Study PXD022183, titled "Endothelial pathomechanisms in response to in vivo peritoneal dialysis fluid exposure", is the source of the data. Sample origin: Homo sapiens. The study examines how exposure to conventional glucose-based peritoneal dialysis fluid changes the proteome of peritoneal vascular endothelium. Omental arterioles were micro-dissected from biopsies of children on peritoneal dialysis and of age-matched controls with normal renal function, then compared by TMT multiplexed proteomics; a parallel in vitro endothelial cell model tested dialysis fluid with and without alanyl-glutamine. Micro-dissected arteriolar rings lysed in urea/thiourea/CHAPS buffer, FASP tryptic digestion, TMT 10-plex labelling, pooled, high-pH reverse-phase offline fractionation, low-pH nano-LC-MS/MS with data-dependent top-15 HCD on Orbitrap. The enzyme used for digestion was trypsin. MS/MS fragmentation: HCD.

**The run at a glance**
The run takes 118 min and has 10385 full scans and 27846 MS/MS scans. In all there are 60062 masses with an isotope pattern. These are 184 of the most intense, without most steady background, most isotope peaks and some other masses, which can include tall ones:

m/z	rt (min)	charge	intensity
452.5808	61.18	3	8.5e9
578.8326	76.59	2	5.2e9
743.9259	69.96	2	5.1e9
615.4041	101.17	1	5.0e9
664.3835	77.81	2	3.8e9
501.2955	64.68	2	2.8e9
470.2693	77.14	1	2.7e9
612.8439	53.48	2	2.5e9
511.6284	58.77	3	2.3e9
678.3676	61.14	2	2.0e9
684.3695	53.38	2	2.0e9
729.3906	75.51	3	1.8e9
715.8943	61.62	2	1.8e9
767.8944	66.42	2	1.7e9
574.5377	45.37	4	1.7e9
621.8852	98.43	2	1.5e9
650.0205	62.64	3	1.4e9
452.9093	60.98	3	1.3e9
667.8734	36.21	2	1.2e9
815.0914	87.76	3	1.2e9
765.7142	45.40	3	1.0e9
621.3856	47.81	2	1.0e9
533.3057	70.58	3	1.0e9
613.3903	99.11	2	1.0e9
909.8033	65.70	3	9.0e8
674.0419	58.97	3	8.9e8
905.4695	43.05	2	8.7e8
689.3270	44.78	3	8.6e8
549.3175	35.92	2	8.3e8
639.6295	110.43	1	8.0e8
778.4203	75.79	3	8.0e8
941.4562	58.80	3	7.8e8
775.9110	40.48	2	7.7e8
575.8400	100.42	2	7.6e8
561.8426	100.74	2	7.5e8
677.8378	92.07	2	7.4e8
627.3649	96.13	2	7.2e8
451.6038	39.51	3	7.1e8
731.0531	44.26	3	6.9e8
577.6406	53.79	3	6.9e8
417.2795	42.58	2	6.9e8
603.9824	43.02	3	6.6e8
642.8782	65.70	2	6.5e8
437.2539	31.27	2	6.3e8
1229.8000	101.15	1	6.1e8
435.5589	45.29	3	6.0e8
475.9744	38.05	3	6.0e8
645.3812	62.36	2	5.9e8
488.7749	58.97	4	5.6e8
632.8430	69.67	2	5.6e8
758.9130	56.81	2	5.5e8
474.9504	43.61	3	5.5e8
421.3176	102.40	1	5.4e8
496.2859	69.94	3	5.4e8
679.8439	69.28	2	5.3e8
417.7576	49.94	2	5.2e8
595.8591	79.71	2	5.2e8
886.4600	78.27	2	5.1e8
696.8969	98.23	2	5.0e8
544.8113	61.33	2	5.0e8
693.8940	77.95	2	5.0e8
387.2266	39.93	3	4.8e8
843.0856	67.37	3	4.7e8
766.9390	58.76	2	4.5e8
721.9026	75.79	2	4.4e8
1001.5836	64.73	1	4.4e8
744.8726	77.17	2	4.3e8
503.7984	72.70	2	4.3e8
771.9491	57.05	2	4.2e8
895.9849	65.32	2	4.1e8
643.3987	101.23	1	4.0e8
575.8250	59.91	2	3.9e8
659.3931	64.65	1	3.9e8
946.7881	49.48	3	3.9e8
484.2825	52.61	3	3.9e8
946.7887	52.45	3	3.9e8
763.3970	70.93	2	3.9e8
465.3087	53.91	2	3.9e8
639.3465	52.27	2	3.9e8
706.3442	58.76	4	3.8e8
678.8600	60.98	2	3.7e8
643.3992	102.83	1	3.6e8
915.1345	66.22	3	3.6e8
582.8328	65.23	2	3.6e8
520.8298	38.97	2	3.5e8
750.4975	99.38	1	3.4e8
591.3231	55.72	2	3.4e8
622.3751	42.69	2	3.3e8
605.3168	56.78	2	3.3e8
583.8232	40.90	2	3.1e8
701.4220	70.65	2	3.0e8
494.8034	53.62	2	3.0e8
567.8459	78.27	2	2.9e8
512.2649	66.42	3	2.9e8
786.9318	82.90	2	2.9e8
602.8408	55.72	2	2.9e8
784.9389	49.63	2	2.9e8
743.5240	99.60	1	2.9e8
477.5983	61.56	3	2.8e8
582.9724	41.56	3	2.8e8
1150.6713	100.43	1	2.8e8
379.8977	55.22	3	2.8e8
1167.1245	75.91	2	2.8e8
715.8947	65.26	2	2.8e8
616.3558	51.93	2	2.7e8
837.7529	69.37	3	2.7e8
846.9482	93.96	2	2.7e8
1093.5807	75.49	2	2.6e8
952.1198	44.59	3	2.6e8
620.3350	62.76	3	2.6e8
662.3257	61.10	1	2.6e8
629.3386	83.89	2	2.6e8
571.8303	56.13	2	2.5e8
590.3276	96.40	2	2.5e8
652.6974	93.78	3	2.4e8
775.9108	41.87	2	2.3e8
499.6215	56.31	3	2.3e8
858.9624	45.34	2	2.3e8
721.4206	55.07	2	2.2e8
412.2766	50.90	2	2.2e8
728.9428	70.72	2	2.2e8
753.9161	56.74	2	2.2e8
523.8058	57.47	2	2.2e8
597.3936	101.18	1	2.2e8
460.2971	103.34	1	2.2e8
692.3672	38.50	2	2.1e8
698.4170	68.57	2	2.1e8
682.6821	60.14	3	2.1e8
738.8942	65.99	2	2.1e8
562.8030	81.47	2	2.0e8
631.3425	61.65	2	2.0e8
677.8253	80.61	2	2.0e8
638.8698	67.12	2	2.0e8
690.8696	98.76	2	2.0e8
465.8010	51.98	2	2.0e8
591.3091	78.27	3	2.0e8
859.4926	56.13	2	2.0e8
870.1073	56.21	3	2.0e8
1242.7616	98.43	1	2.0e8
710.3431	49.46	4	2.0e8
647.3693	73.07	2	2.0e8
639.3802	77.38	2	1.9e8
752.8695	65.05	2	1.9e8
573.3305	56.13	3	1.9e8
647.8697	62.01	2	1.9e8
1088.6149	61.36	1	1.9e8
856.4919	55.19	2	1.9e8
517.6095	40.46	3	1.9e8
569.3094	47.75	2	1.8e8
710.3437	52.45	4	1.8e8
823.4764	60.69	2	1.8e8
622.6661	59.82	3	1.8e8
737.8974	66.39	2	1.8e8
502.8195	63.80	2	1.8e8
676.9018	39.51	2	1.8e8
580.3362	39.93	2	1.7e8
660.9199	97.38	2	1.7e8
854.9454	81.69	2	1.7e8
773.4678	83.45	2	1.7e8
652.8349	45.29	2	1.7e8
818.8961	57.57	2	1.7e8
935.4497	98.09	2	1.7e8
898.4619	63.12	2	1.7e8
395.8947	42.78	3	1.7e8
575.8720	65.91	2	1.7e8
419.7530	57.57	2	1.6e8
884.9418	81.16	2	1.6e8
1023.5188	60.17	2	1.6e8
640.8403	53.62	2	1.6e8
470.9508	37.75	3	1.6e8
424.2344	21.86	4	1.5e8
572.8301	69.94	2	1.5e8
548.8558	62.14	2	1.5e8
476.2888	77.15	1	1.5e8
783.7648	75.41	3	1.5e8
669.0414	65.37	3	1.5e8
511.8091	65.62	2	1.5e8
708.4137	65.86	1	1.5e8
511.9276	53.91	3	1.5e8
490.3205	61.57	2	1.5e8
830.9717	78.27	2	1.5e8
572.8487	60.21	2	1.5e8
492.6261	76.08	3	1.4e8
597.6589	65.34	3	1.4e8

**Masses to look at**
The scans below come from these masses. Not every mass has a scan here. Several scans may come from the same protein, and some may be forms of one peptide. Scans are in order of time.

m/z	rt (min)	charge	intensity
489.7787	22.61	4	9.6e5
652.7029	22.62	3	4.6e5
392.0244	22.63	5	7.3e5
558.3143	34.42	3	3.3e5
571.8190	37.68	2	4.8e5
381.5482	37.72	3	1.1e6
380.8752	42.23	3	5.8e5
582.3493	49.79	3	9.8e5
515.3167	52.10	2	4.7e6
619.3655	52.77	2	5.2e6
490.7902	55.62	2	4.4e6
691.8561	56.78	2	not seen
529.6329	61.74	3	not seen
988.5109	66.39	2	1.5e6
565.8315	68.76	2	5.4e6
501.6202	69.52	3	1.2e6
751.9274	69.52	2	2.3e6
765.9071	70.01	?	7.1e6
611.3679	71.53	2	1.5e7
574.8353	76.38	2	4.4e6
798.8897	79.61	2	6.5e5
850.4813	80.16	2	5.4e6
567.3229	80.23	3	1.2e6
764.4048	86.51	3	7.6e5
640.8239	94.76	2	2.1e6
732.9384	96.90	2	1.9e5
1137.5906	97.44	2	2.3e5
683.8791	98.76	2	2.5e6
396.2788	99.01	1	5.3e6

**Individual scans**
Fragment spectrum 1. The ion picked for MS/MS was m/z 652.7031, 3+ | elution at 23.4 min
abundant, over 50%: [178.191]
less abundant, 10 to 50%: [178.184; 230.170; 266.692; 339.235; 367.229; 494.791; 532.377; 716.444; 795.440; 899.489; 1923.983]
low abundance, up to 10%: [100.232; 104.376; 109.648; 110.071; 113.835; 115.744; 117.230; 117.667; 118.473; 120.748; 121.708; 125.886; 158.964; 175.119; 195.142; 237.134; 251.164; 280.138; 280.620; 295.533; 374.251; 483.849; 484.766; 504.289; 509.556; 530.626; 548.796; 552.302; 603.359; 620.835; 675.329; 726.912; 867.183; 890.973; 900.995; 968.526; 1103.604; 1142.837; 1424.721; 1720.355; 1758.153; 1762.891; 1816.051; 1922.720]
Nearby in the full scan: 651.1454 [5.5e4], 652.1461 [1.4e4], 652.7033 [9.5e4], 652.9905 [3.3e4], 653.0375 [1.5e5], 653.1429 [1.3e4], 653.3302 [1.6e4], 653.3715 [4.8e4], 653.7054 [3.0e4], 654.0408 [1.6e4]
Best hit: [+229.1629]-HHVLHDQNVDK[+229.1629]R
Est. probability: 99%
Identified fragments:
m/z 110.071: immonium H
m/z 175.119: y1
m/z 230.170: tag ion
m/z 266.692: y2²⁺
m/z 339.235: a1
m/z 367.229: b1
m/z 484.766: b6²⁺
m/z 494.791: y6²⁺
m/z 504.289: b2
m/z 530.626: y11³⁺
m/z 532.377: y2
m/z 548.796: b7²⁺
m/z 552.302: y7²⁺
m/z 603.359: b3
m/z 620.835: y8²⁺
m/z 716.444: b4
m/z 726.912: y10²⁺
m/z 795.440: y11²⁺
m/z 968.526: b6
m/z 1103.604: y7
m/z 1424.721: b10

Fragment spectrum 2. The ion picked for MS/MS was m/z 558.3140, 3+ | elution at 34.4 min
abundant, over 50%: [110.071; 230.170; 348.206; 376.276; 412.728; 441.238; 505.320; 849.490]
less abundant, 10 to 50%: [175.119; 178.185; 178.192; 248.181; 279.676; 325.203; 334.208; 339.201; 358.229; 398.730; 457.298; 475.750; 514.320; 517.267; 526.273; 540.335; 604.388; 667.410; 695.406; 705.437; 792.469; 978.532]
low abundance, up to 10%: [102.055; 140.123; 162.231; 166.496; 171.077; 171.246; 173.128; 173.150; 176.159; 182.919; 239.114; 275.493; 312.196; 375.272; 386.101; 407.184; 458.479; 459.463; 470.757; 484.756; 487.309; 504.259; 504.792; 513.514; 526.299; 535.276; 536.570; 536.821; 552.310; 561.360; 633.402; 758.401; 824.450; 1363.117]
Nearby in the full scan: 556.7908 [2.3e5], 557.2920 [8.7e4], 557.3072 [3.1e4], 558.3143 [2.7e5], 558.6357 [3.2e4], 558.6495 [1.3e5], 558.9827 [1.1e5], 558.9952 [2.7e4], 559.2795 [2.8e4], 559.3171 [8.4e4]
Best hit: [+229.1629]-QVTHEGSTVEK[+229.1629]
Est. probability: 99%
Identified fragments:
m/z 102.055: immonium E
m/z 110.071: immonium H
m/z 230.170: tag ion
m/z 239.114: internal-TH
m/z 339.201: b4-H2O²⁺
m/z 348.206: b4²⁺
m/z 358.229: b1
m/z 376.276: y1
m/z 412.728: b5²⁺
m/z 441.238: b6²⁺
m/z 457.298: b2
m/z 475.750: b7-H2O²⁺
m/z 484.756: b7²⁺
m/z 487.309: y2-H2O
m/z 505.320: y2
m/z 526.273: b8-H2O²⁺
m/z 535.276: b8²⁺
m/z 540.335: b3-H2O
m/z 552.310: parent-H2O³⁺
m/z 604.388: y3
m/z 667.410: a4
m/z 695.406: b4
m/z 705.437: y4
m/z 792.469: y5
m/z 824.450: b5
m/z 849.490: y6
m/z 978.532: y7

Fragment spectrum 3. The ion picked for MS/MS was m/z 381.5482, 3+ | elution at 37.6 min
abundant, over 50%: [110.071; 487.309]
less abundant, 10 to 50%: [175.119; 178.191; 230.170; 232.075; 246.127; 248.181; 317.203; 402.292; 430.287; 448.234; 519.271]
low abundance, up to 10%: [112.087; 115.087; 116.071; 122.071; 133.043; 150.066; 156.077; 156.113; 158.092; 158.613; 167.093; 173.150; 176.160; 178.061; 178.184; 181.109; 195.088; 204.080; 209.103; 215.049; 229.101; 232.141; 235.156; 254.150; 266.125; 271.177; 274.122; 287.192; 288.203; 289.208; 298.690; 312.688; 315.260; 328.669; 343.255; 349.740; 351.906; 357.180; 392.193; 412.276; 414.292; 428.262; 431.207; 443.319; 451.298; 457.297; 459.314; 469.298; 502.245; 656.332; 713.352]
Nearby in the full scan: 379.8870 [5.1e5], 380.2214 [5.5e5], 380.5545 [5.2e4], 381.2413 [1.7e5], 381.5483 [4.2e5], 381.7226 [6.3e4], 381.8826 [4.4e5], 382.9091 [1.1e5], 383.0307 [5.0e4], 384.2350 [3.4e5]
Best hit: [+229.1629]-SLGHAC[+57.0215]IR
Est. probability: 99%
Identified fragments:
m/z 110.071: immonium H
m/z 112.087: immonium R-NH3
m/z 133.043: immonium C(cam)
m/z 158.092: y1-NH3
m/z 167.093: internal-GH-CO
m/z 175.119: y1
m/z 181.109: internal-HA-CO
m/z 195.088: internal-GH
m/z 204.080: internal-AC[+57.0215]-CO
m/z 209.103: internal-HA
m/z 230.170: tag ion
m/z 232.075: internal-AC[+57.0215]
m/z 246.127: internal-C[+57.0215]I-CO
m/z 266.125: internal-GHA
m/z 271.177: y2-NH3
m/z 274.122: internal-C[+57.0215]I
m/z 288.203: y2
m/z 289.208: a1
m/z 312.688: b4²⁺
m/z 317.203: b1
m/z 328.669: y5²⁺
m/z 357.180: y6²⁺
m/z 402.292: a2
m/z 412.276: b2-H2O
m/z 430.287: b2
m/z 431.207: y3-NH3
m/z 448.234: y3
m/z 459.314: a3
m/z 469.298: b3-H2O
m/z 487.309: b3
m/z 502.245: y4-NH3
m/z 519.271: y4
m/z 656.332: y5
m/z 713.352: y6

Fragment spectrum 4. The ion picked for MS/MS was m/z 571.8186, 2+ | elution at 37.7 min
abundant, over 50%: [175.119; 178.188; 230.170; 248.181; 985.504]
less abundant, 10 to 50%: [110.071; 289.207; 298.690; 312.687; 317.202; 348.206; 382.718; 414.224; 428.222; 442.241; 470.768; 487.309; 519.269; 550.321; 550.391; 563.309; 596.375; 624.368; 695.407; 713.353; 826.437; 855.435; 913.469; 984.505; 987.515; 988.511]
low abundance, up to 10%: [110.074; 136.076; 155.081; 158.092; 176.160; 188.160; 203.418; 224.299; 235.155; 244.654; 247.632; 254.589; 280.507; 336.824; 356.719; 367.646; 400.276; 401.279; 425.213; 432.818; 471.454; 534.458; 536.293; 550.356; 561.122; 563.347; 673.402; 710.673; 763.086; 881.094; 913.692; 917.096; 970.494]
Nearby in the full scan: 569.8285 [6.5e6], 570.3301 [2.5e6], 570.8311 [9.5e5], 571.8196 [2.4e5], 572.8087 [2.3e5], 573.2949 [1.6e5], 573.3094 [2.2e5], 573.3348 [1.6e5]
Same neutral mass as scan 3, in a different charge state and at about the same time. Recurring here: that scan's b1, b3, b4²⁺, y1, y4 and y6.
Best hit: [+229.1629]-SLGHAC[+57.0215]IR
Est. probability: 99%
Identified fragments:
m/z 110.071: immonium H
m/z 158.092: y1-NH3
m/z 175.119: y1
m/z 230.170: tag ion
m/z 289.207: a1
m/z 312.687: b4²⁺
m/z 317.202: b1
m/z 348.206: b5²⁺
m/z 428.222: b6²⁺
m/z 487.309: b3
m/z 519.269: y4
m/z 563.309: parent-NH3²⁺
m/z 596.375: a4
m/z 624.368: b4
m/z 695.407: b5
m/z 713.353: y6
m/z 826.437: y7
m/z 855.435: b6

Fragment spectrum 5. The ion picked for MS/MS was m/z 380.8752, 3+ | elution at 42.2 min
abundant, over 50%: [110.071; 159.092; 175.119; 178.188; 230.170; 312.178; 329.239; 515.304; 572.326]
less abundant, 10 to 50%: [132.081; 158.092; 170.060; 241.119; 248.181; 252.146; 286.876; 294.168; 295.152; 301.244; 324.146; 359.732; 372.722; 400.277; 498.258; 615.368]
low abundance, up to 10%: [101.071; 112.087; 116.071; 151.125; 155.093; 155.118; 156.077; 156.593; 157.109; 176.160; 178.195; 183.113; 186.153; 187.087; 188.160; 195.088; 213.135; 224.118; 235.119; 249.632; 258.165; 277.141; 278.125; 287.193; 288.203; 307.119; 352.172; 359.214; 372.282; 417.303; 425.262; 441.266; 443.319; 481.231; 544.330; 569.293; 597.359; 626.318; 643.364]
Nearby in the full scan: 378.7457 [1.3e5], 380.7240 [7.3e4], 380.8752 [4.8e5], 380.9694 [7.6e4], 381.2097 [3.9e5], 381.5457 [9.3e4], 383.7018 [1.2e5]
Best hit: [+229.1629]-VADGAWHR
Est. probability: 99%
Identified fragments:
m/z 110.071: immonium H
m/z 112.087: immonium R-NH3
m/z 156.593: y2²⁺
m/z 157.109: y1-H2O
m/z 158.092: y1-NH3
m/z 159.092: immonium W
m/z 175.119: y1
m/z 230.170: tag ion
m/z 241.119: y3-NH3²⁺
m/z 249.632: y3²⁺
m/z 294.168: y2-H2O
m/z 295.152: y2-NH3
m/z 301.244: a1
m/z 312.178: y2
m/z 324.146: internal-WH
m/z 329.239: b1
m/z 372.282: a2
m/z 400.277: b2
m/z 481.231: y3-NH3
m/z 498.258: y3
m/z 515.304: b3
m/z 544.330: a4
m/z 569.293: y4
m/z 572.326: b4
m/z 615.368: a5
m/z 626.318: y5
m/z 643.364: b5

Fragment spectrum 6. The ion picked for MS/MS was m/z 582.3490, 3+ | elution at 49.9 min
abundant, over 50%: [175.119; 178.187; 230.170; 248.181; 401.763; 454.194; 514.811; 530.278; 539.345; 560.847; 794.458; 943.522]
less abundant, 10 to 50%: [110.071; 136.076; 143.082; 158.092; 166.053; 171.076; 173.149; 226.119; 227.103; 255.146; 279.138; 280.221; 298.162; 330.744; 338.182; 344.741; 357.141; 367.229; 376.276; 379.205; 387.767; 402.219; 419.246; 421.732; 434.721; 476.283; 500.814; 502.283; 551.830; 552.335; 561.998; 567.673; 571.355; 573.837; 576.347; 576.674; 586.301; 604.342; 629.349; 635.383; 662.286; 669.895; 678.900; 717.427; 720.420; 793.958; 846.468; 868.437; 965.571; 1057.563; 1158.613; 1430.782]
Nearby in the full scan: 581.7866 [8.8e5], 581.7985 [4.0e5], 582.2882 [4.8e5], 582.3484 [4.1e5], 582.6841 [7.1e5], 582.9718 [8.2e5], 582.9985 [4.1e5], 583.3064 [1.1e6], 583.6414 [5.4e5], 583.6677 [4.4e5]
Best hit: [+229.1629]-K[+229.1629]TNPEIQSTLR
Est. probability: 99%
Identified fragments:
m/z 158.092: y1-NH3
m/z 175.119: y1
m/z 230.170: tag ion
m/z 344.741: b2²⁺
m/z 401.763: b3²⁺
m/z 476.283: y4
m/z 514.811: b5²⁺
m/z 571.355: b6²⁺
m/z 576.347: parent-H2O³⁺
m/z 576.674: parent-NH3³⁺
m/z 604.342: y5
m/z 635.383: b7²⁺
m/z 669.895: b8-H2O²⁺
m/z 678.900: b8²⁺
m/z 717.427: y6
m/z 720.420: b9-H2O²⁺
m/z 846.468: y7
m/z 943.522: y8
m/z 1057.563: y9
m/z 1158.613: y10

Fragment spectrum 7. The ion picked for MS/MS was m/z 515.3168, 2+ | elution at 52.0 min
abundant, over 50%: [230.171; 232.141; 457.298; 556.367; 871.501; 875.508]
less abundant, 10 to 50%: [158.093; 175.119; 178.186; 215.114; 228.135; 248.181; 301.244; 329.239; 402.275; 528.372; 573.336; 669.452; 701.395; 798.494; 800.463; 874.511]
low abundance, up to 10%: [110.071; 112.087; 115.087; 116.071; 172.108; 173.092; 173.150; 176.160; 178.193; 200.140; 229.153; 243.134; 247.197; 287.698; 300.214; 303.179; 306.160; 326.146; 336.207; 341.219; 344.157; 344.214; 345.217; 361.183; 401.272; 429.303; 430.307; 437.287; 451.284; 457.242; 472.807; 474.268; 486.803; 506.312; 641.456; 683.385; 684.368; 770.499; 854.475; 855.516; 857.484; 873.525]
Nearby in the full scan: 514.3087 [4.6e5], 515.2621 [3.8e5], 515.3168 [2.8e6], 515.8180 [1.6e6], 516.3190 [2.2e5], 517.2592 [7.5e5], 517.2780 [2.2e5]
Best hit: [+229.1629]-VQVIEGR
Est. probability: 99%
Identified fragments:
m/z 112.087: immonium R-NH3
m/z 158.093: y1-NH3
m/z 175.119: y1
m/z 200.140: internal-QV-CO
m/z 215.114: y2-NH3
m/z 228.135: internal-QV
m/z 230.171: tag ion
m/z 232.141: y2
m/z 243.134: internal-IE
m/z 301.244: a1
m/z 329.239: b1
m/z 341.219: internal-QVI
m/z 344.157: y3-NH3
m/z 361.183: y3
m/z 429.303: a2
m/z 457.242: y4-NH3
m/z 457.298: b2
m/z 474.268: y4
m/z 506.312: parent-H2O²⁺
m/z 528.372: a3
m/z 556.367: b3
m/z 573.336: y5
m/z 641.456: a4
m/z 669.452: b4
m/z 683.385: y6-H2O
m/z 684.368: y6-NH3
m/z 701.395: y6
m/z 770.499: a5
m/z 798.494: b5
m/z 855.516: b6

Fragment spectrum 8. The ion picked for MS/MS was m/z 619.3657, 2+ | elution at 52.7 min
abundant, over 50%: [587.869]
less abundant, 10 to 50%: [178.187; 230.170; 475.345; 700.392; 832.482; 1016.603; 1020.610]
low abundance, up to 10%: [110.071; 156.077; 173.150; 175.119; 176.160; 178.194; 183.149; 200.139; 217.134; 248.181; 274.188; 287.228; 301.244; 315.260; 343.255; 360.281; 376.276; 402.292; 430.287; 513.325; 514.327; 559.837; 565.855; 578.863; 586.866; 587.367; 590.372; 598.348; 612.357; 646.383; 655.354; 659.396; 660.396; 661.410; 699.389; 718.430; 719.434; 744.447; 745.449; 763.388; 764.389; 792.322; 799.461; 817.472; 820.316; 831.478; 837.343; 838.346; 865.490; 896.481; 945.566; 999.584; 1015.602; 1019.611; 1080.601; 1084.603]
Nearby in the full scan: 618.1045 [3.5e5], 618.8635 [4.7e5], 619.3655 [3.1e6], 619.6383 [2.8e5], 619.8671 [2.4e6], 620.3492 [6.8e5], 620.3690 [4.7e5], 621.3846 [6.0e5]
Best hit: [+229.1629]-ISM[+15.9949]ADVK[+229.1629]
Est. probability: 90%
Identified fragments:
m/z 230.170: tag ion
m/z 315.260: a1
m/z 343.255: b1
m/z 376.276: y1
m/z 402.292: a2
m/z 430.287: b2
m/z 475.345: y2
m/z 513.325: b3-CH4SO
m/z 587.367: parent-CH4SO²⁺
m/z 590.372: y3
m/z 661.410: y4
m/z 699.389: b5-CH4SO
m/z 744.447: y5-CH4SO
m/z 763.388: b5
m/z 831.478: y6-CH4SO

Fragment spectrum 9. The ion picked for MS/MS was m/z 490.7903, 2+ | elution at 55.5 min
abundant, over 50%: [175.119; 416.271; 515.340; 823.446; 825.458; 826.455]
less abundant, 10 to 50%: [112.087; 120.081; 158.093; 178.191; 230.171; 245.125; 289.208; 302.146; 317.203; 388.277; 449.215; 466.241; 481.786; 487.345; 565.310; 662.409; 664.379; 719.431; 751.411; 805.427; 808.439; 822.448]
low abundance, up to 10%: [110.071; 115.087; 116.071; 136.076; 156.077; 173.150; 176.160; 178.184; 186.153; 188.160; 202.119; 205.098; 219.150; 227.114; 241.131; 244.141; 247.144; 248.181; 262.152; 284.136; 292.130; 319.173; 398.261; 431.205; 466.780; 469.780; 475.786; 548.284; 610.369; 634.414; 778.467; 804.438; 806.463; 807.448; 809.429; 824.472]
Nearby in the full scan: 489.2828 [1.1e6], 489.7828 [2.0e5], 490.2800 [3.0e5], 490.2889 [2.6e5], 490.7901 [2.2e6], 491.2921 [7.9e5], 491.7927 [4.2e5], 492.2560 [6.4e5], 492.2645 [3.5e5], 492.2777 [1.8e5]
Best hit: [+229.1629]-SVVFGSR
Est. probability: 99%
Identified fragments:
m/z 112.087: immonium R-NH3
m/z 120.081: immonium F
m/z 158.093: y1-NH3
m/z 175.119: y1
m/z 205.098: internal-FG
m/z 219.150: internal-VF-CO
m/z 230.171: tag ion
m/z 244.141: y2-H2O
m/z 245.125: y2-NH3
m/z 247.144: internal-VF
m/z 262.152: y2
m/z 289.208: a1
m/z 292.130: internal-FGS
m/z 302.146: y3-NH3
m/z 317.203: b1
m/z 319.173: y3
m/z 388.277: a2
m/z 398.261: b2-H2O
m/z 416.271: b2
m/z 449.215: y4-NH3
m/z 466.241: y4
m/z 481.786: parent-H2O²⁺
m/z 487.345: a3
m/z 515.340: b3
m/z 548.284: y5-NH3
m/z 565.310: y5
m/z 634.414: a4
m/z 662.409: b4
m/z 664.379: y6
m/z 719.431: b5
m/z 778.467: a6
m/z 806.463: b6

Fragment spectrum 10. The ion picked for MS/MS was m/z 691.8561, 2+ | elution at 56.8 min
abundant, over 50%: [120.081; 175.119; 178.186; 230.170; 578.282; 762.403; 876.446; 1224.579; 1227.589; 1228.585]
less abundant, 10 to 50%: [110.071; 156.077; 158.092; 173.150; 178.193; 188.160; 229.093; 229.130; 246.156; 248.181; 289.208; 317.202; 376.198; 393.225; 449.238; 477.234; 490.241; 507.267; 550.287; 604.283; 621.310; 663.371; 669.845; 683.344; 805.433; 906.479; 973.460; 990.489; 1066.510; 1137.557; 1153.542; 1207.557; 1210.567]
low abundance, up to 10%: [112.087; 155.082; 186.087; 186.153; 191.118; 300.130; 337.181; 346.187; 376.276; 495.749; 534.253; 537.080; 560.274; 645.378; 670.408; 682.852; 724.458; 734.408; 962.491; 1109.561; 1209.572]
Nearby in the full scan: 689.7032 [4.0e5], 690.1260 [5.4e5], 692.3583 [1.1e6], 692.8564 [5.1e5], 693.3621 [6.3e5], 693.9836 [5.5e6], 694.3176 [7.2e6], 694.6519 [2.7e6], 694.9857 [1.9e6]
Best hit: [+229.1629]-SC[+57.0215]TLANNFAR
Est. probability: 99%
Identified fragments:
m/z 112.087: immonium R-NH3
m/z 120.081: immonium F
m/z 158.092: y1-NH3
m/z 175.119: y1
m/z 186.087: internal-AN
m/z 229.093: internal-NN
m/z 229.130: y2-NH3
m/z 230.170: tag ion
m/z 246.156: y2
m/z 289.208: a1
m/z 300.130: internal-ANN
m/z 317.202: b1
m/z 376.198: y3-NH3
m/z 393.225: y3
m/z 449.238: a2
m/z 477.234: b2
m/z 490.241: y4-NH3
m/z 507.267: y4
m/z 550.287: a3
m/z 560.274: b3-H2O
m/z 578.282: b3
m/z 604.283: y5-NH3
m/z 621.310: y5
m/z 682.852: parent-H2O²⁺
m/z 683.344: parent-NH3²⁺
m/z 734.408: a5
m/z 762.403: b5
m/z 805.433: y7
m/z 876.446: b6
m/z 906.479: y8
m/z 962.491: a7
m/z 973.460: b7-NH3
m/z 990.489: b7
m/z 1066.510: y9
m/z 1109.561: a8
m/z 1137.557: b8

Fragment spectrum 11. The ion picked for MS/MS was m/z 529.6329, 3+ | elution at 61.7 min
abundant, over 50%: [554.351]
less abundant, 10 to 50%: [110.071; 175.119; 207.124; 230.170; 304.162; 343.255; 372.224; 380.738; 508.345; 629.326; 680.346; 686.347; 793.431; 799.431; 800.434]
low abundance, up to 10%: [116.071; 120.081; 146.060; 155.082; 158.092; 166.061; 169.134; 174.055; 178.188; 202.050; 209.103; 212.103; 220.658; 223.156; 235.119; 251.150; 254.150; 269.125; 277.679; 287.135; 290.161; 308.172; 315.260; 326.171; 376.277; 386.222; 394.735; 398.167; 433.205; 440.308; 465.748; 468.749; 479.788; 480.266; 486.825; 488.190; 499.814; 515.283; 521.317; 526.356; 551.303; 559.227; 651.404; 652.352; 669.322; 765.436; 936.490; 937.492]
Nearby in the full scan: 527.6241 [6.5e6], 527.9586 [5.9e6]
Best hit: [+229.1629]-IPNPHLGPVEER
Est. probability: 99%
Identified fragments:
m/z 110.071: immonium H
m/z 155.082: internal-GP
m/z 158.092: y1-NH3
m/z 175.119: y1
m/z 207.124: internal-PH-CO
m/z 212.103: internal-PN
m/z 223.156: internal-HL-CO
m/z 230.170: tag ion
m/z 235.119: internal-PH
m/z 251.150: internal-HL
m/z 254.150: internal-GPV
m/z 287.135: y2-NH3
m/z 304.162: y2
m/z 308.172: internal-HLG
m/z 315.260: a1
m/z 326.171: internal-PVE
m/z 343.255: b1
m/z 386.222: b5-NH3²⁺
m/z 394.735: b5²⁺
m/z 433.205: y3
m/z 440.308: b2
m/z 468.749: y8²⁺
m/z 479.788: b7²⁺
m/z 526.356: a3
m/z 554.351: b3
m/z 629.326: y5
m/z 651.404: b4
m/z 669.322: y6-NH3
m/z 686.347: y6
m/z 799.431: y7
m/z 800.434: y7 isotope
m/z 936.490: y8
m/z 937.492: y8 isotope

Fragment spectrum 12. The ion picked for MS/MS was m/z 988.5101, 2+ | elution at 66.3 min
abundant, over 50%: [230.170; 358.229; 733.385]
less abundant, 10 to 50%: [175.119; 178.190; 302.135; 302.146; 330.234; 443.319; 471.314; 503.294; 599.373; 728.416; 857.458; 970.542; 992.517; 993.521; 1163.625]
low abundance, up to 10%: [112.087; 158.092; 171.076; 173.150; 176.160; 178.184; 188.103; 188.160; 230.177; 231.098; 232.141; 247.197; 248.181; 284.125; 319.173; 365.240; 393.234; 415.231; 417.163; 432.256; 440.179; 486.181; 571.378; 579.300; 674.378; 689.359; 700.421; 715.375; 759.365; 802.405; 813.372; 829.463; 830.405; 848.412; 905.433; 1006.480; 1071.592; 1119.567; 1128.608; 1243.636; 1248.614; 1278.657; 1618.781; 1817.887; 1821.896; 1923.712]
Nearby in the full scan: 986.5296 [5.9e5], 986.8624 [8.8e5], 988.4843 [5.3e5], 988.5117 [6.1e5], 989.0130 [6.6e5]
Best hit: [+229.1629]-QIQEEITGN[+0.9840]TEALSGR
Est. probability: 99%
Identified fragments:
m/z 112.087: immonium R-NH3
m/z 158.092: y1-NH3
m/z 175.119: y1
m/z 230.170: tag ion
m/z 231.098: internal-TE
m/z 232.141: y2
m/z 284.125: internal-TEA-H2O
m/z 302.135: internal-TEA
m/z 302.146: y3-NH3
m/z 319.173: y3
m/z 330.234: a1
m/z 358.229: b1
m/z 415.231: y4-NH3
m/z 417.163: internal-N[+0.9840]TEA
m/z 432.256: y4
m/z 443.319: a2
m/z 471.314: b2
m/z 503.294: y5
m/z 571.378: a3
m/z 599.373: b3
m/z 700.421: a4
m/z 715.375: y7-H2O
m/z 728.416: b4
m/z 733.385: y7
m/z 829.463: a5
m/z 830.405: y8-H2O
m/z 848.412: y8
m/z 857.458: b5
m/z 905.433: y9
m/z 970.542: b6
m/z 1006.480: y10
m/z 1071.592: b7
m/z 1119.567: y11
m/z 1128.608: b8
m/z 1243.636: b9
m/z 1248.614: y12
m/z 1618.781: y15

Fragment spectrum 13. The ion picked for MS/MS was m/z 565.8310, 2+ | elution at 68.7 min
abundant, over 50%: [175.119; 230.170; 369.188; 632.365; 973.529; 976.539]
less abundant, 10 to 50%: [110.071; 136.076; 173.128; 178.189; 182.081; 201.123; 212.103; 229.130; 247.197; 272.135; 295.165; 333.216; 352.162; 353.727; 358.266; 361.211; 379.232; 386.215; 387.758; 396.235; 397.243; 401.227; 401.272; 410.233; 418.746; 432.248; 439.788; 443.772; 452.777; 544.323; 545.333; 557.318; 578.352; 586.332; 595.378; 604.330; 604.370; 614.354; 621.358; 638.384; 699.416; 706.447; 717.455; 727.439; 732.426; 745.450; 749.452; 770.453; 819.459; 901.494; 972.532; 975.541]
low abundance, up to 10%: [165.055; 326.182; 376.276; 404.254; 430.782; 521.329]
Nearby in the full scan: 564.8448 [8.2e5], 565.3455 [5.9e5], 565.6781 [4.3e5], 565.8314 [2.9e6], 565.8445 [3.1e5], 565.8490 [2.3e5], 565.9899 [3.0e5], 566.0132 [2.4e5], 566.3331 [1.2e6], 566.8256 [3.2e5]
Best hit: [+229.1629]-MAISIPNR
Est. probability: 99%
Identified fragments:
m/z 175.119: y1
m/z 230.170: tag ion
m/z 272.135: y2-NH3
m/z 333.216: a1
m/z 361.211: b1
m/z 369.188: y3-NH3
m/z 386.215: y3
m/z 404.254: a2
m/z 432.248: b2
m/z 545.333: b3
m/z 557.318: parent-NH3²⁺
m/z 586.332: y5
m/z 604.370: a4
m/z 614.354: b4-H2O
m/z 632.365: b4
m/z 699.416: y6
m/z 717.455: a5
m/z 727.439: b5-H2O
m/z 745.450: b5
m/z 770.453: y7

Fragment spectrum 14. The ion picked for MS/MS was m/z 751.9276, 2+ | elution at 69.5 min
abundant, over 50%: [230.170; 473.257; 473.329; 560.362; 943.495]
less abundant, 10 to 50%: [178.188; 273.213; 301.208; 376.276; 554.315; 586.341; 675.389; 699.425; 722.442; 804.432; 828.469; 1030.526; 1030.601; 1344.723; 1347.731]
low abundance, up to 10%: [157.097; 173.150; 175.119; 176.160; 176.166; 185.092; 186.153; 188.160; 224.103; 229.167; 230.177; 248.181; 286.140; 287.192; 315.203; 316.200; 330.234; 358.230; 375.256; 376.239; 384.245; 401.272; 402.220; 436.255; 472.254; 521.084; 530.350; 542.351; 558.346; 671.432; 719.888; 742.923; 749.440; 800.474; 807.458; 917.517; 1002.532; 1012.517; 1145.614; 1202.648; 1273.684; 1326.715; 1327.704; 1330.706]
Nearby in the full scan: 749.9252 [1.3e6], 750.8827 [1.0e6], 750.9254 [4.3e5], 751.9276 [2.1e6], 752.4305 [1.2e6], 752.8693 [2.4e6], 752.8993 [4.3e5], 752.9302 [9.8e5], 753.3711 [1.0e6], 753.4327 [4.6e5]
Best hit: [+229.1629]-AGDLLEDSPK[+229.1629]
Est. probability: 99%
Identified fragments:
m/z 157.097: internal-SP-CO
m/z 185.092: internal-SP
m/z 230.170: tag ion
m/z 273.213: a1
m/z 286.140: internal-GDL
m/z 301.208: b1
m/z 330.234: a2
m/z 358.230: b2
m/z 376.276: y1
m/z 473.257: b3
m/z 473.329: y2
m/z 542.351: y3-H2O
m/z 558.346: a4
m/z 560.362: y3
m/z 586.341: b4
m/z 671.432: a5
m/z 675.389: y4
m/z 699.425: b5
m/z 742.923: parent-H2O²⁺
m/z 800.474: a6
m/z 804.432: y5
m/z 828.469: b6
m/z 917.517: y6
m/z 943.495: b7
m/z 1002.532: a8
m/z 1012.517: b8-H2O
m/z 1030.526: b8
m/z 1030.601: y7
m/z 1202.648: y9

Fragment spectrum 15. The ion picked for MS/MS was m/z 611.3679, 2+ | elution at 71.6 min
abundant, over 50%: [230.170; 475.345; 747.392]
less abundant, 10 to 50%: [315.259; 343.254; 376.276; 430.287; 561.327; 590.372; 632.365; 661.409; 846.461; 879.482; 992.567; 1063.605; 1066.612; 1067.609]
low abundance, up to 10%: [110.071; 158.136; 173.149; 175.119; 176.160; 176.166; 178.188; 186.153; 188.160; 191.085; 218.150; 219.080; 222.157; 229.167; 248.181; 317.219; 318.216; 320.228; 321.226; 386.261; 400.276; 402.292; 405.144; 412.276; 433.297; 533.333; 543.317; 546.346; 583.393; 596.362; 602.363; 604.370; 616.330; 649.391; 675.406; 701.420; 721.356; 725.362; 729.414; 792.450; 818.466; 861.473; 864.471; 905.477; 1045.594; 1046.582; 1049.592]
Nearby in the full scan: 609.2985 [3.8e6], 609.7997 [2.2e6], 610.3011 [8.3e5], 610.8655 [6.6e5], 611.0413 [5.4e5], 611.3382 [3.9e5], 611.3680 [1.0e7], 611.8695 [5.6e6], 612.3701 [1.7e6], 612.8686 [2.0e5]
Compared with scan 8, this peptide measures about 16.00 Da lighter. Recurring here: scan 8's b1, b2, y1, y2, y3 and y4. Moved by the same mass: scan 8's b5 to 747.392.
Best hit: [+229.1629]-ISMADVK[+229.1629]
Est. probability: 99%
Identified fragments:
m/z 191.085: internal-SM-CO
m/z 219.080: internal-SM
m/z 230.170: tag ion
m/z 315.259: a1
m/z 343.254: b1
m/z 376.276: y1
m/z 402.292: a2
m/z 405.144: internal-SMAD
m/z 412.276: b2-H2O
m/z 430.287: b2
m/z 475.345: y2
m/z 533.333: a3
m/z 543.317: b3-H2O
m/z 561.327: b3
m/z 590.372: y3
m/z 602.363: parent-H2O²⁺
m/z 604.370: a4
m/z 632.365: b4
m/z 661.409: y4
m/z 747.392: b5
m/z 792.450: y5
m/z 818.466: a6
m/z 846.461: b6
m/z 861.473: y6-H2O
m/z 879.482: y6

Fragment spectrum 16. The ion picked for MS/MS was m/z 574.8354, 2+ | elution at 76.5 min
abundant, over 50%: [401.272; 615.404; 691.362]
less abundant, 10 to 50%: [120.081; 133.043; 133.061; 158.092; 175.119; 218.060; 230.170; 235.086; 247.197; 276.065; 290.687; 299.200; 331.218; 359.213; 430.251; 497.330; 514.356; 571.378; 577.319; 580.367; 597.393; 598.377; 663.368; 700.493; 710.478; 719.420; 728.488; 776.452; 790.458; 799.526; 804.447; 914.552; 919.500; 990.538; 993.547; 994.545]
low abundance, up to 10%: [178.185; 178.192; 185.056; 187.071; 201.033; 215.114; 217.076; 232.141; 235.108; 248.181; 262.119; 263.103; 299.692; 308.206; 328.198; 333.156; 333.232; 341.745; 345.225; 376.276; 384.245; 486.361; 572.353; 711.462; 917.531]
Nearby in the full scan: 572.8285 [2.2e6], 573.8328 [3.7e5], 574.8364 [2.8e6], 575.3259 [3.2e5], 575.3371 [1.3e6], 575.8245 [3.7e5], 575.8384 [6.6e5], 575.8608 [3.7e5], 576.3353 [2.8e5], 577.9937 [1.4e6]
Best hit: [+229.1629]-EAFNIIGR
Est. probability: 99%
Identified fragments:
m/z 120.081: immonium F
m/z 158.092: y1-NH3
m/z 175.119: y1
m/z 215.114: y2-NH3
m/z 230.170: tag ion
m/z 232.141: y2
m/z 328.198: y3-NH3
m/z 331.218: a1
m/z 333.156: internal-AFN
m/z 345.225: y3
m/z 359.213: b1
m/z 430.251: b2
m/z 572.353: y5
m/z 577.319: b3
m/z 663.368: a4
m/z 691.362: b4
m/z 719.420: y6
m/z 776.452: a5
m/z 790.458: y7
m/z 804.447: b5
m/z 917.531: b6

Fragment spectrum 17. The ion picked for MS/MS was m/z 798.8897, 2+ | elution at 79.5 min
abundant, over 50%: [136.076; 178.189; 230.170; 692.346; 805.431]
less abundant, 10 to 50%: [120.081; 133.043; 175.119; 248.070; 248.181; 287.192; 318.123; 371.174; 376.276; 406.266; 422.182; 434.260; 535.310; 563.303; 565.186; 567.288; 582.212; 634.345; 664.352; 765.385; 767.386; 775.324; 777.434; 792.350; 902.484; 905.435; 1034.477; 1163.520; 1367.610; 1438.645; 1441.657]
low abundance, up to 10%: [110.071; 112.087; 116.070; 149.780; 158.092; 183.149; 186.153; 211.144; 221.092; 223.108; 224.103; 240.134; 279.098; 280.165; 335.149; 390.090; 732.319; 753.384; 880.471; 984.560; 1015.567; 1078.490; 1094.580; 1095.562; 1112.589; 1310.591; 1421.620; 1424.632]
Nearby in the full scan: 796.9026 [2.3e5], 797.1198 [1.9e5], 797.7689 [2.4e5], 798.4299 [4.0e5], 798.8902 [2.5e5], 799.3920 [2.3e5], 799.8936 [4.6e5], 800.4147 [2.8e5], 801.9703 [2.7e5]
Best hit: [+229.1629]-GFEELPLC[+57.0215]SC[+57.0215]R
Est. probability: 99%
Identified fragments:
m/z 112.087: immonium R-NH3
m/z 120.081: immonium F
m/z 133.043: immonium C(cam)
m/z 158.092: y1-NH3
m/z 175.119: y1
m/z 183.149: internal-LP-CO
m/z 211.144: internal-LP
m/z 230.170: tag ion
m/z 248.070: internal-C[+57.0215]S
m/z 287.192: b1
m/z 318.123: y2-NH3
m/z 335.149: y2
m/z 371.174: internal-PLC[+57.0215]
m/z 406.266: a2
m/z 422.182: y3
m/z 434.260: b2
m/z 535.310: a3
m/z 563.303: b3
m/z 565.186: y4-NH3
m/z 582.212: y4
m/z 664.352: a4
m/z 692.346: b4
m/z 775.324: y6-NH3
m/z 777.434: a5
m/z 792.350: y6
m/z 805.431: b5
m/z 902.484: b6
m/z 905.435: y7
m/z 1015.567: b7
m/z 1034.477: y8
m/z 1163.520: y9
m/z 1310.591: y10

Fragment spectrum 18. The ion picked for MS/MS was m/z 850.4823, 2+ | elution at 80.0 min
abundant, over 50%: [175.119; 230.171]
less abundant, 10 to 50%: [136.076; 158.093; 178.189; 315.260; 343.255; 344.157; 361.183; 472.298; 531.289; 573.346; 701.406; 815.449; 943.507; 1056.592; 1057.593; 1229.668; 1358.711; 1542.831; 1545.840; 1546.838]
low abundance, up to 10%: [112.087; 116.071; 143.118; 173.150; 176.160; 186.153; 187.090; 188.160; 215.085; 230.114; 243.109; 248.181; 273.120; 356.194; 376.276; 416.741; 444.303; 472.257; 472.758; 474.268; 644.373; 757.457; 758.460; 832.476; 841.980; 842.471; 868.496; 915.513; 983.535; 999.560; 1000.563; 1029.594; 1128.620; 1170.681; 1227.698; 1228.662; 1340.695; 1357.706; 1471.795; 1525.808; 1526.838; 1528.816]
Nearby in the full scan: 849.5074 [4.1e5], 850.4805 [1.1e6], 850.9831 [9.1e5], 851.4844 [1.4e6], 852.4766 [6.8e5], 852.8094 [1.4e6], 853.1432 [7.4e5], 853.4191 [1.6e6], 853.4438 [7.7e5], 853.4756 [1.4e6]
Best hit: [+229.1629]-IETQNQLLGIADR
Est. probability: 99%
Identified fragments:
m/z 112.087: immonium R-NH3
m/z 158.093: y1-NH3
m/z 175.119: y1
m/z 230.114: internal-TQ
m/z 230.171: tag ion
m/z 243.109: internal-QN
m/z 273.120: y2-NH3
m/z 315.260: a1
m/z 343.255: b1
m/z 344.157: y3-NH3
m/z 356.194: internal-NQL
m/z 361.183: y3
m/z 444.303: a2
m/z 472.298: b2
m/z 474.268: y4
m/z 531.289: y5
m/z 573.346: b3
m/z 644.373: y6
m/z 701.406: b4
m/z 757.457: y7
m/z 815.449: b5
m/z 868.496: y8-NH3
m/z 915.513: a6
m/z 943.507: b6
m/z 999.560: y9
m/z 1056.592: b7
m/z 1228.662: y11
m/z 1340.695: y12-NH3
m/z 1357.706: y12

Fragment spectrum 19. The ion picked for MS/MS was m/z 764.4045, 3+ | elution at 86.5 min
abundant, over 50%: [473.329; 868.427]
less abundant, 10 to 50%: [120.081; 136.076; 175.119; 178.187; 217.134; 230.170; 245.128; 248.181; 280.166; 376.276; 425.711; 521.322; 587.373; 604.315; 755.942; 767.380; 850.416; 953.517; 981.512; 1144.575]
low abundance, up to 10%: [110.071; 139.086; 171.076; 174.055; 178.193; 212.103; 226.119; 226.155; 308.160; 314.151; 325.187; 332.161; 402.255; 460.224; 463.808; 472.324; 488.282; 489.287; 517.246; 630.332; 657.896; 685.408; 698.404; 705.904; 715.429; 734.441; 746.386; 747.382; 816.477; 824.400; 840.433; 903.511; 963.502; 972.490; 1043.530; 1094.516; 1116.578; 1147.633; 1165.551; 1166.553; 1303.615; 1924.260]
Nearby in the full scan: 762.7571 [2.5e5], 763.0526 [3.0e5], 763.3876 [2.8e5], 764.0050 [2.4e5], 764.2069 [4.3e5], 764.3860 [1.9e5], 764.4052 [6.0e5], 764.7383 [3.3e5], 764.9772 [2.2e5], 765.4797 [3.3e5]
Best hit: [+229.1629]-TASDYTLYPFSTQNPK[+229.1629]
Est. probability: 99%
Identified fragments:
m/z 120.081: immonium F
m/z 136.076: immonium Y
m/z 212.103: internal-NP
m/z 217.134: internal-PF-CO
m/z 230.170: tag ion
m/z 245.128: internal-PF
m/z 314.151: internal-PFS-H2O
m/z 332.161: internal-PFS
m/z 376.276: y1
m/z 402.255: b2
m/z 473.329: y2
m/z 489.287: b3
m/z 587.373: y3
m/z 604.315: b4
m/z 698.404: y4-NH3
m/z 715.429: y4
m/z 767.380: b5
m/z 816.477: y5
m/z 840.433: a6
m/z 850.416: b6-H2O
m/z 868.427: b6
m/z 903.511: y6
m/z 953.517: a7
m/z 963.502: b7-H2O
m/z 972.490: y15-NH3²⁺
m/z 981.512: b7
m/z 1116.578: a8
m/z 1144.575: b8
m/z 1147.633: y8

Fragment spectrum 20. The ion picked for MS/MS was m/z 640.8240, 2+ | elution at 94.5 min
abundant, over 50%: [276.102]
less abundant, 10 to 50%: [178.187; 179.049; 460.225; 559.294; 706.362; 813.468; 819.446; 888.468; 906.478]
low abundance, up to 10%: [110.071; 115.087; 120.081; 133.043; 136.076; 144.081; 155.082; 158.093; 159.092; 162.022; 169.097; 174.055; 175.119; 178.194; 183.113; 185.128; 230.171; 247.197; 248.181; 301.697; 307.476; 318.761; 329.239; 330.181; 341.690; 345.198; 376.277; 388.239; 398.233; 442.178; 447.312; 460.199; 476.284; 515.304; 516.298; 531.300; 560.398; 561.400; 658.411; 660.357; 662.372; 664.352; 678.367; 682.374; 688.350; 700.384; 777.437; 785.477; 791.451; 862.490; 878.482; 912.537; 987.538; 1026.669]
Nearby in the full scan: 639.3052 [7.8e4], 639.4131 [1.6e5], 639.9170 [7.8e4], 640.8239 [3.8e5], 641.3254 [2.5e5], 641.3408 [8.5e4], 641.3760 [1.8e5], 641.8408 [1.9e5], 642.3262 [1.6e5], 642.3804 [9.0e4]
Best hit: [+229.1629]-DDVFLSVPC[+57.0215]
Est. probability: 99%
Identified fragments:
m/z 120.081: immonium F
m/z 133.043: immonium C(cam)
m/z 179.049: y1
m/z 230.171: tag ion
m/z 276.102: y2
m/z 345.198: b1
m/z 460.225: b2
m/z 531.300: a3
m/z 559.294: b3
m/z 678.367: a4
m/z 688.350: b4-H2O
m/z 706.362: b4
m/z 791.451: a5
m/z 819.446: b5
m/z 878.482: a6
m/z 888.468: b6-H2O
m/z 906.478: b6
m/z 987.538: b7-H2O

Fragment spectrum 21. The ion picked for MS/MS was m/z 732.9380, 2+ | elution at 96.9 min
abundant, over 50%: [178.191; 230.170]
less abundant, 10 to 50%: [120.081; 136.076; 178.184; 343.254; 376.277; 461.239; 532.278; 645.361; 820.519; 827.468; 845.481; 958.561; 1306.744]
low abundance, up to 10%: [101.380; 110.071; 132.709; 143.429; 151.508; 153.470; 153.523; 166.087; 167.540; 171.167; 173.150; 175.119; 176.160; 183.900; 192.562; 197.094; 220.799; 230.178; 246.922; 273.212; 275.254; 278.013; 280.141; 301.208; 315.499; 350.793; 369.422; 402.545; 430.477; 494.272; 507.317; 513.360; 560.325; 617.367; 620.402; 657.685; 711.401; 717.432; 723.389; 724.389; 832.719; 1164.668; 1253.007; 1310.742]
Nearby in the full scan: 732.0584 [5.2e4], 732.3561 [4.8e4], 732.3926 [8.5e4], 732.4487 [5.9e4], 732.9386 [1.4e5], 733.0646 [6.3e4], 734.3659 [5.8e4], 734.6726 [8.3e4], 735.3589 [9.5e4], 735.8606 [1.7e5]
Best hit: [+229.1629]-AC[+57.0215]AISILMK[+229.1629]
Est. probability: 99%
Identified fragments:
m/z 230.170: tag ion
m/z 273.212: a1
m/z 301.208: b1
m/z 376.277: y1
m/z 461.239: b2
m/z 507.317: y2
m/z 532.278: b3
m/z 617.367: a4
m/z 620.402: y3
m/z 645.361: b4
m/z 820.519: y5
m/z 827.468: b6-H2O
m/z 845.481: b6
m/z 958.561: b7
m/z 1164.668: y8

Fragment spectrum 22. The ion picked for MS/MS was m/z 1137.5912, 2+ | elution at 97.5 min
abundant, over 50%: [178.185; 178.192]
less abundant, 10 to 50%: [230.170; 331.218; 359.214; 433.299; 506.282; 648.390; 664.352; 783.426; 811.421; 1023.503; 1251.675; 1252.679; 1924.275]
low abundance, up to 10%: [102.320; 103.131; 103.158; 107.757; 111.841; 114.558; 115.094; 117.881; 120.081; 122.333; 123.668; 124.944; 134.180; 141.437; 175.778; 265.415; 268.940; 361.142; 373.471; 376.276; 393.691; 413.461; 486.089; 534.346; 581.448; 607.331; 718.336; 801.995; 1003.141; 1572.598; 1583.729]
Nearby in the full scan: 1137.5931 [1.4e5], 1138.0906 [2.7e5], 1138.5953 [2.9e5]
Best hit: [+229.1629]-EFTGFPDPYTELNTGK[+229.1629]
Est. probability: 99%
Identified fragments:
m/z 120.081: immonium F
m/z 230.170: tag ion
m/z 331.218: a1
m/z 359.214: b1
m/z 376.276: y1
m/z 433.299: y2
m/z 506.282: b2
m/z 534.346: y3
m/z 607.331: b3
m/z 648.390: y4
m/z 664.352: b4
m/z 783.426: a5
m/z 811.421: b5
m/z 1023.503: b7
m/z 1251.675: y9
m/z 1252.679: y9 isotope

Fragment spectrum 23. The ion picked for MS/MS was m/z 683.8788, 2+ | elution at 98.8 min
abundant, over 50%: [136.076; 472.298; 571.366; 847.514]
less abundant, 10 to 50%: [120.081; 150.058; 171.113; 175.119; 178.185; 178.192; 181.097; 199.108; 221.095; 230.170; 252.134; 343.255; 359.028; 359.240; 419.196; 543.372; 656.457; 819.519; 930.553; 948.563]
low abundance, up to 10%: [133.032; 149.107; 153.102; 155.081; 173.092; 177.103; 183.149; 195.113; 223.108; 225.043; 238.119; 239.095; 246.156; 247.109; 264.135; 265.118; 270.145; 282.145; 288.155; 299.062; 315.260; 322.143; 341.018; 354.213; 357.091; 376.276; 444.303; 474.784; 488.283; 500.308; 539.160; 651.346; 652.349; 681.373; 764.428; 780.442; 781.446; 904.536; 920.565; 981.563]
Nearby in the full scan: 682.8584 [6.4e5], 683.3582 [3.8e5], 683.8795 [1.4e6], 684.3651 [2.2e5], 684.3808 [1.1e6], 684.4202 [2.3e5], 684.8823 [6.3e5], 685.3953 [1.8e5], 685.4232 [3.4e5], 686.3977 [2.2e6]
Best hit: [+229.1629]-IEVLYTPTAM
Est. probability: 99%
Identified fragments:
m/z 136.076: immonium Y
m/z 150.058: y1
m/z 155.081: internal-TA-H2O
m/z 171.113: internal-TP-CO
m/z 173.092: internal-TA
m/z 181.097: internal-TP-H2O
m/z 199.108: internal-TP
m/z 221.095: y2
m/z 230.170: tag ion
m/z 247.109: internal-YT-H2O
m/z 252.134: internal-PTA-H2O
m/z 265.118: internal-YT
m/z 270.145: internal-PTA
m/z 315.260: a1
m/z 322.143: y3
m/z 343.255: b1
m/z 419.196: y4
m/z 444.303: a2
m/z 472.298: b2
m/z 543.372: a3
m/z 571.366: b3
m/z 819.519: a5
m/z 847.514: b5
m/z 920.565: a6
m/z 930.553: b6-H2O
m/z 948.563: b6

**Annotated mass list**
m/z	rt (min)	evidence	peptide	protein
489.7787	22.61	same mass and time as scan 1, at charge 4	[+229.1629]-HHVLHDQNVDK[+229.1629]R	OGDH
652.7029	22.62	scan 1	[+229.1629]-HHVLHDQNVDK[+229.1629]R	OGDH
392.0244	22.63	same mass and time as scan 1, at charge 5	[+229.1629]-HHVLHDQNVDK[+229.1629]R	OGDH
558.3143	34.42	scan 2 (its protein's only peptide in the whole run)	[+229.1629]-QVTHEGSTVEK[+229.1629]	IGLC2 (or a close relative) (rests on one peptide)
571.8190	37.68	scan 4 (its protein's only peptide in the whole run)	[+229.1629]-SLGHAC[+57.0215]IR	ABHD10 (rests on one peptide)
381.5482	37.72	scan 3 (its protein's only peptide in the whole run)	[+229.1629]-SLGHAC[+57.0215]IR	ABHD10 (rests on one peptide)
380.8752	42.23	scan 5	[+229.1629]-VADGAWHR	CRB2
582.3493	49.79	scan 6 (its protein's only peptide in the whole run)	[+229.1629]-K[+229.1629]TNPEIQSTLR	CASP14, a contaminant (rests on one peptide)
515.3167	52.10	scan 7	[+229.1629]-VQVIEGR	DYSF
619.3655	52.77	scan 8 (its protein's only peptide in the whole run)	[+229.1629]-ISM[+15.9949]ADVK[+229.1629]	ILK (rests on one peptide)
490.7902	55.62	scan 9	[+229.1629]-SVVFGSR	STEAP4
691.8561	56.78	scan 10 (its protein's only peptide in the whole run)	[+229.1629]-SC[+57.0215]TLANNFAR	SYNE3 (rests on one peptide)
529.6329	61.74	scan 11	[+229.1629]-IPNPHLGPVEER	DYSF
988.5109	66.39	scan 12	[+229.1629]-QIQEEITGN[+0.9840]TEALSGR	PARVA
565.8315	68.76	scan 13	[+229.1629]-MAISIPNR	STEAP4
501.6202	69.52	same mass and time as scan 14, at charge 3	[+229.1629]-AGDLLEDSPK[+229.1629]	HDGF
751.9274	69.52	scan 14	[+229.1629]-AGDLLEDSPK[+229.1629]	HDGF
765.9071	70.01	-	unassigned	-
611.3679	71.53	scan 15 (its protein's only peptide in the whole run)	[+229.1629]-ISMADVK[+229.1629]	ILK (rests on one peptide)
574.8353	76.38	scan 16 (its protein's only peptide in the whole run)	[+229.1629]-EAFNIIGR	PIGS (rests on one peptide)
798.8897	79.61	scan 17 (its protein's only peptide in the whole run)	[+229.1629]-GFEELPLC[+57.0215]SC[+57.0215]R	EHMT2 (rests on one peptide)
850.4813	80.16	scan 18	[+229.1629]-IETQNQLLGIADR	DYSF
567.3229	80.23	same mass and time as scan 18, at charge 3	[+229.1629]-IETQNQLLGIADR	DYSF
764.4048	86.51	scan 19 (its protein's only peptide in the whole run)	[+229.1629]-TASDYTLYPFSTQNPK[+229.1629]	PITRM1 (rests on one peptide)
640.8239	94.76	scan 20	[+229.1629]-DDVFLSVPC[+57.0215]	LDHA
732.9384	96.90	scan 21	[+229.1629]-AC[+57.0215]AISILMK[+229.1629]	LDHA
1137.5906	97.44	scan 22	[+229.1629]-EFTGFPDPYTELNTGK[+229.1629]	DYSF
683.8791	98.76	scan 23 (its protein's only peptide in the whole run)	[+229.1629]-IEVLYTPTAM	CADM3 (rests on one peptide)
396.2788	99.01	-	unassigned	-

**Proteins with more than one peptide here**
- Scans 7, 11, 18 and 22: 4 peptides of Dysferlin (DYSF, O75923). These scans cover residues 224-230, 531-546, 672-684 and 1738-1749 of its 2080 residues.
- Scans 9 and 13: 2 peptides of Metalloreductase STEAP4 (STEAP4, Q687X5). These scans cover residues 44-50 and 238-245 of its 459 residues.
- Scans 20 and 21: 2 peptides of L-lactate dehydrogenase A chain (LDHA, P00338). These scans cover residues 34-42 and 285-293 of its 332 residues.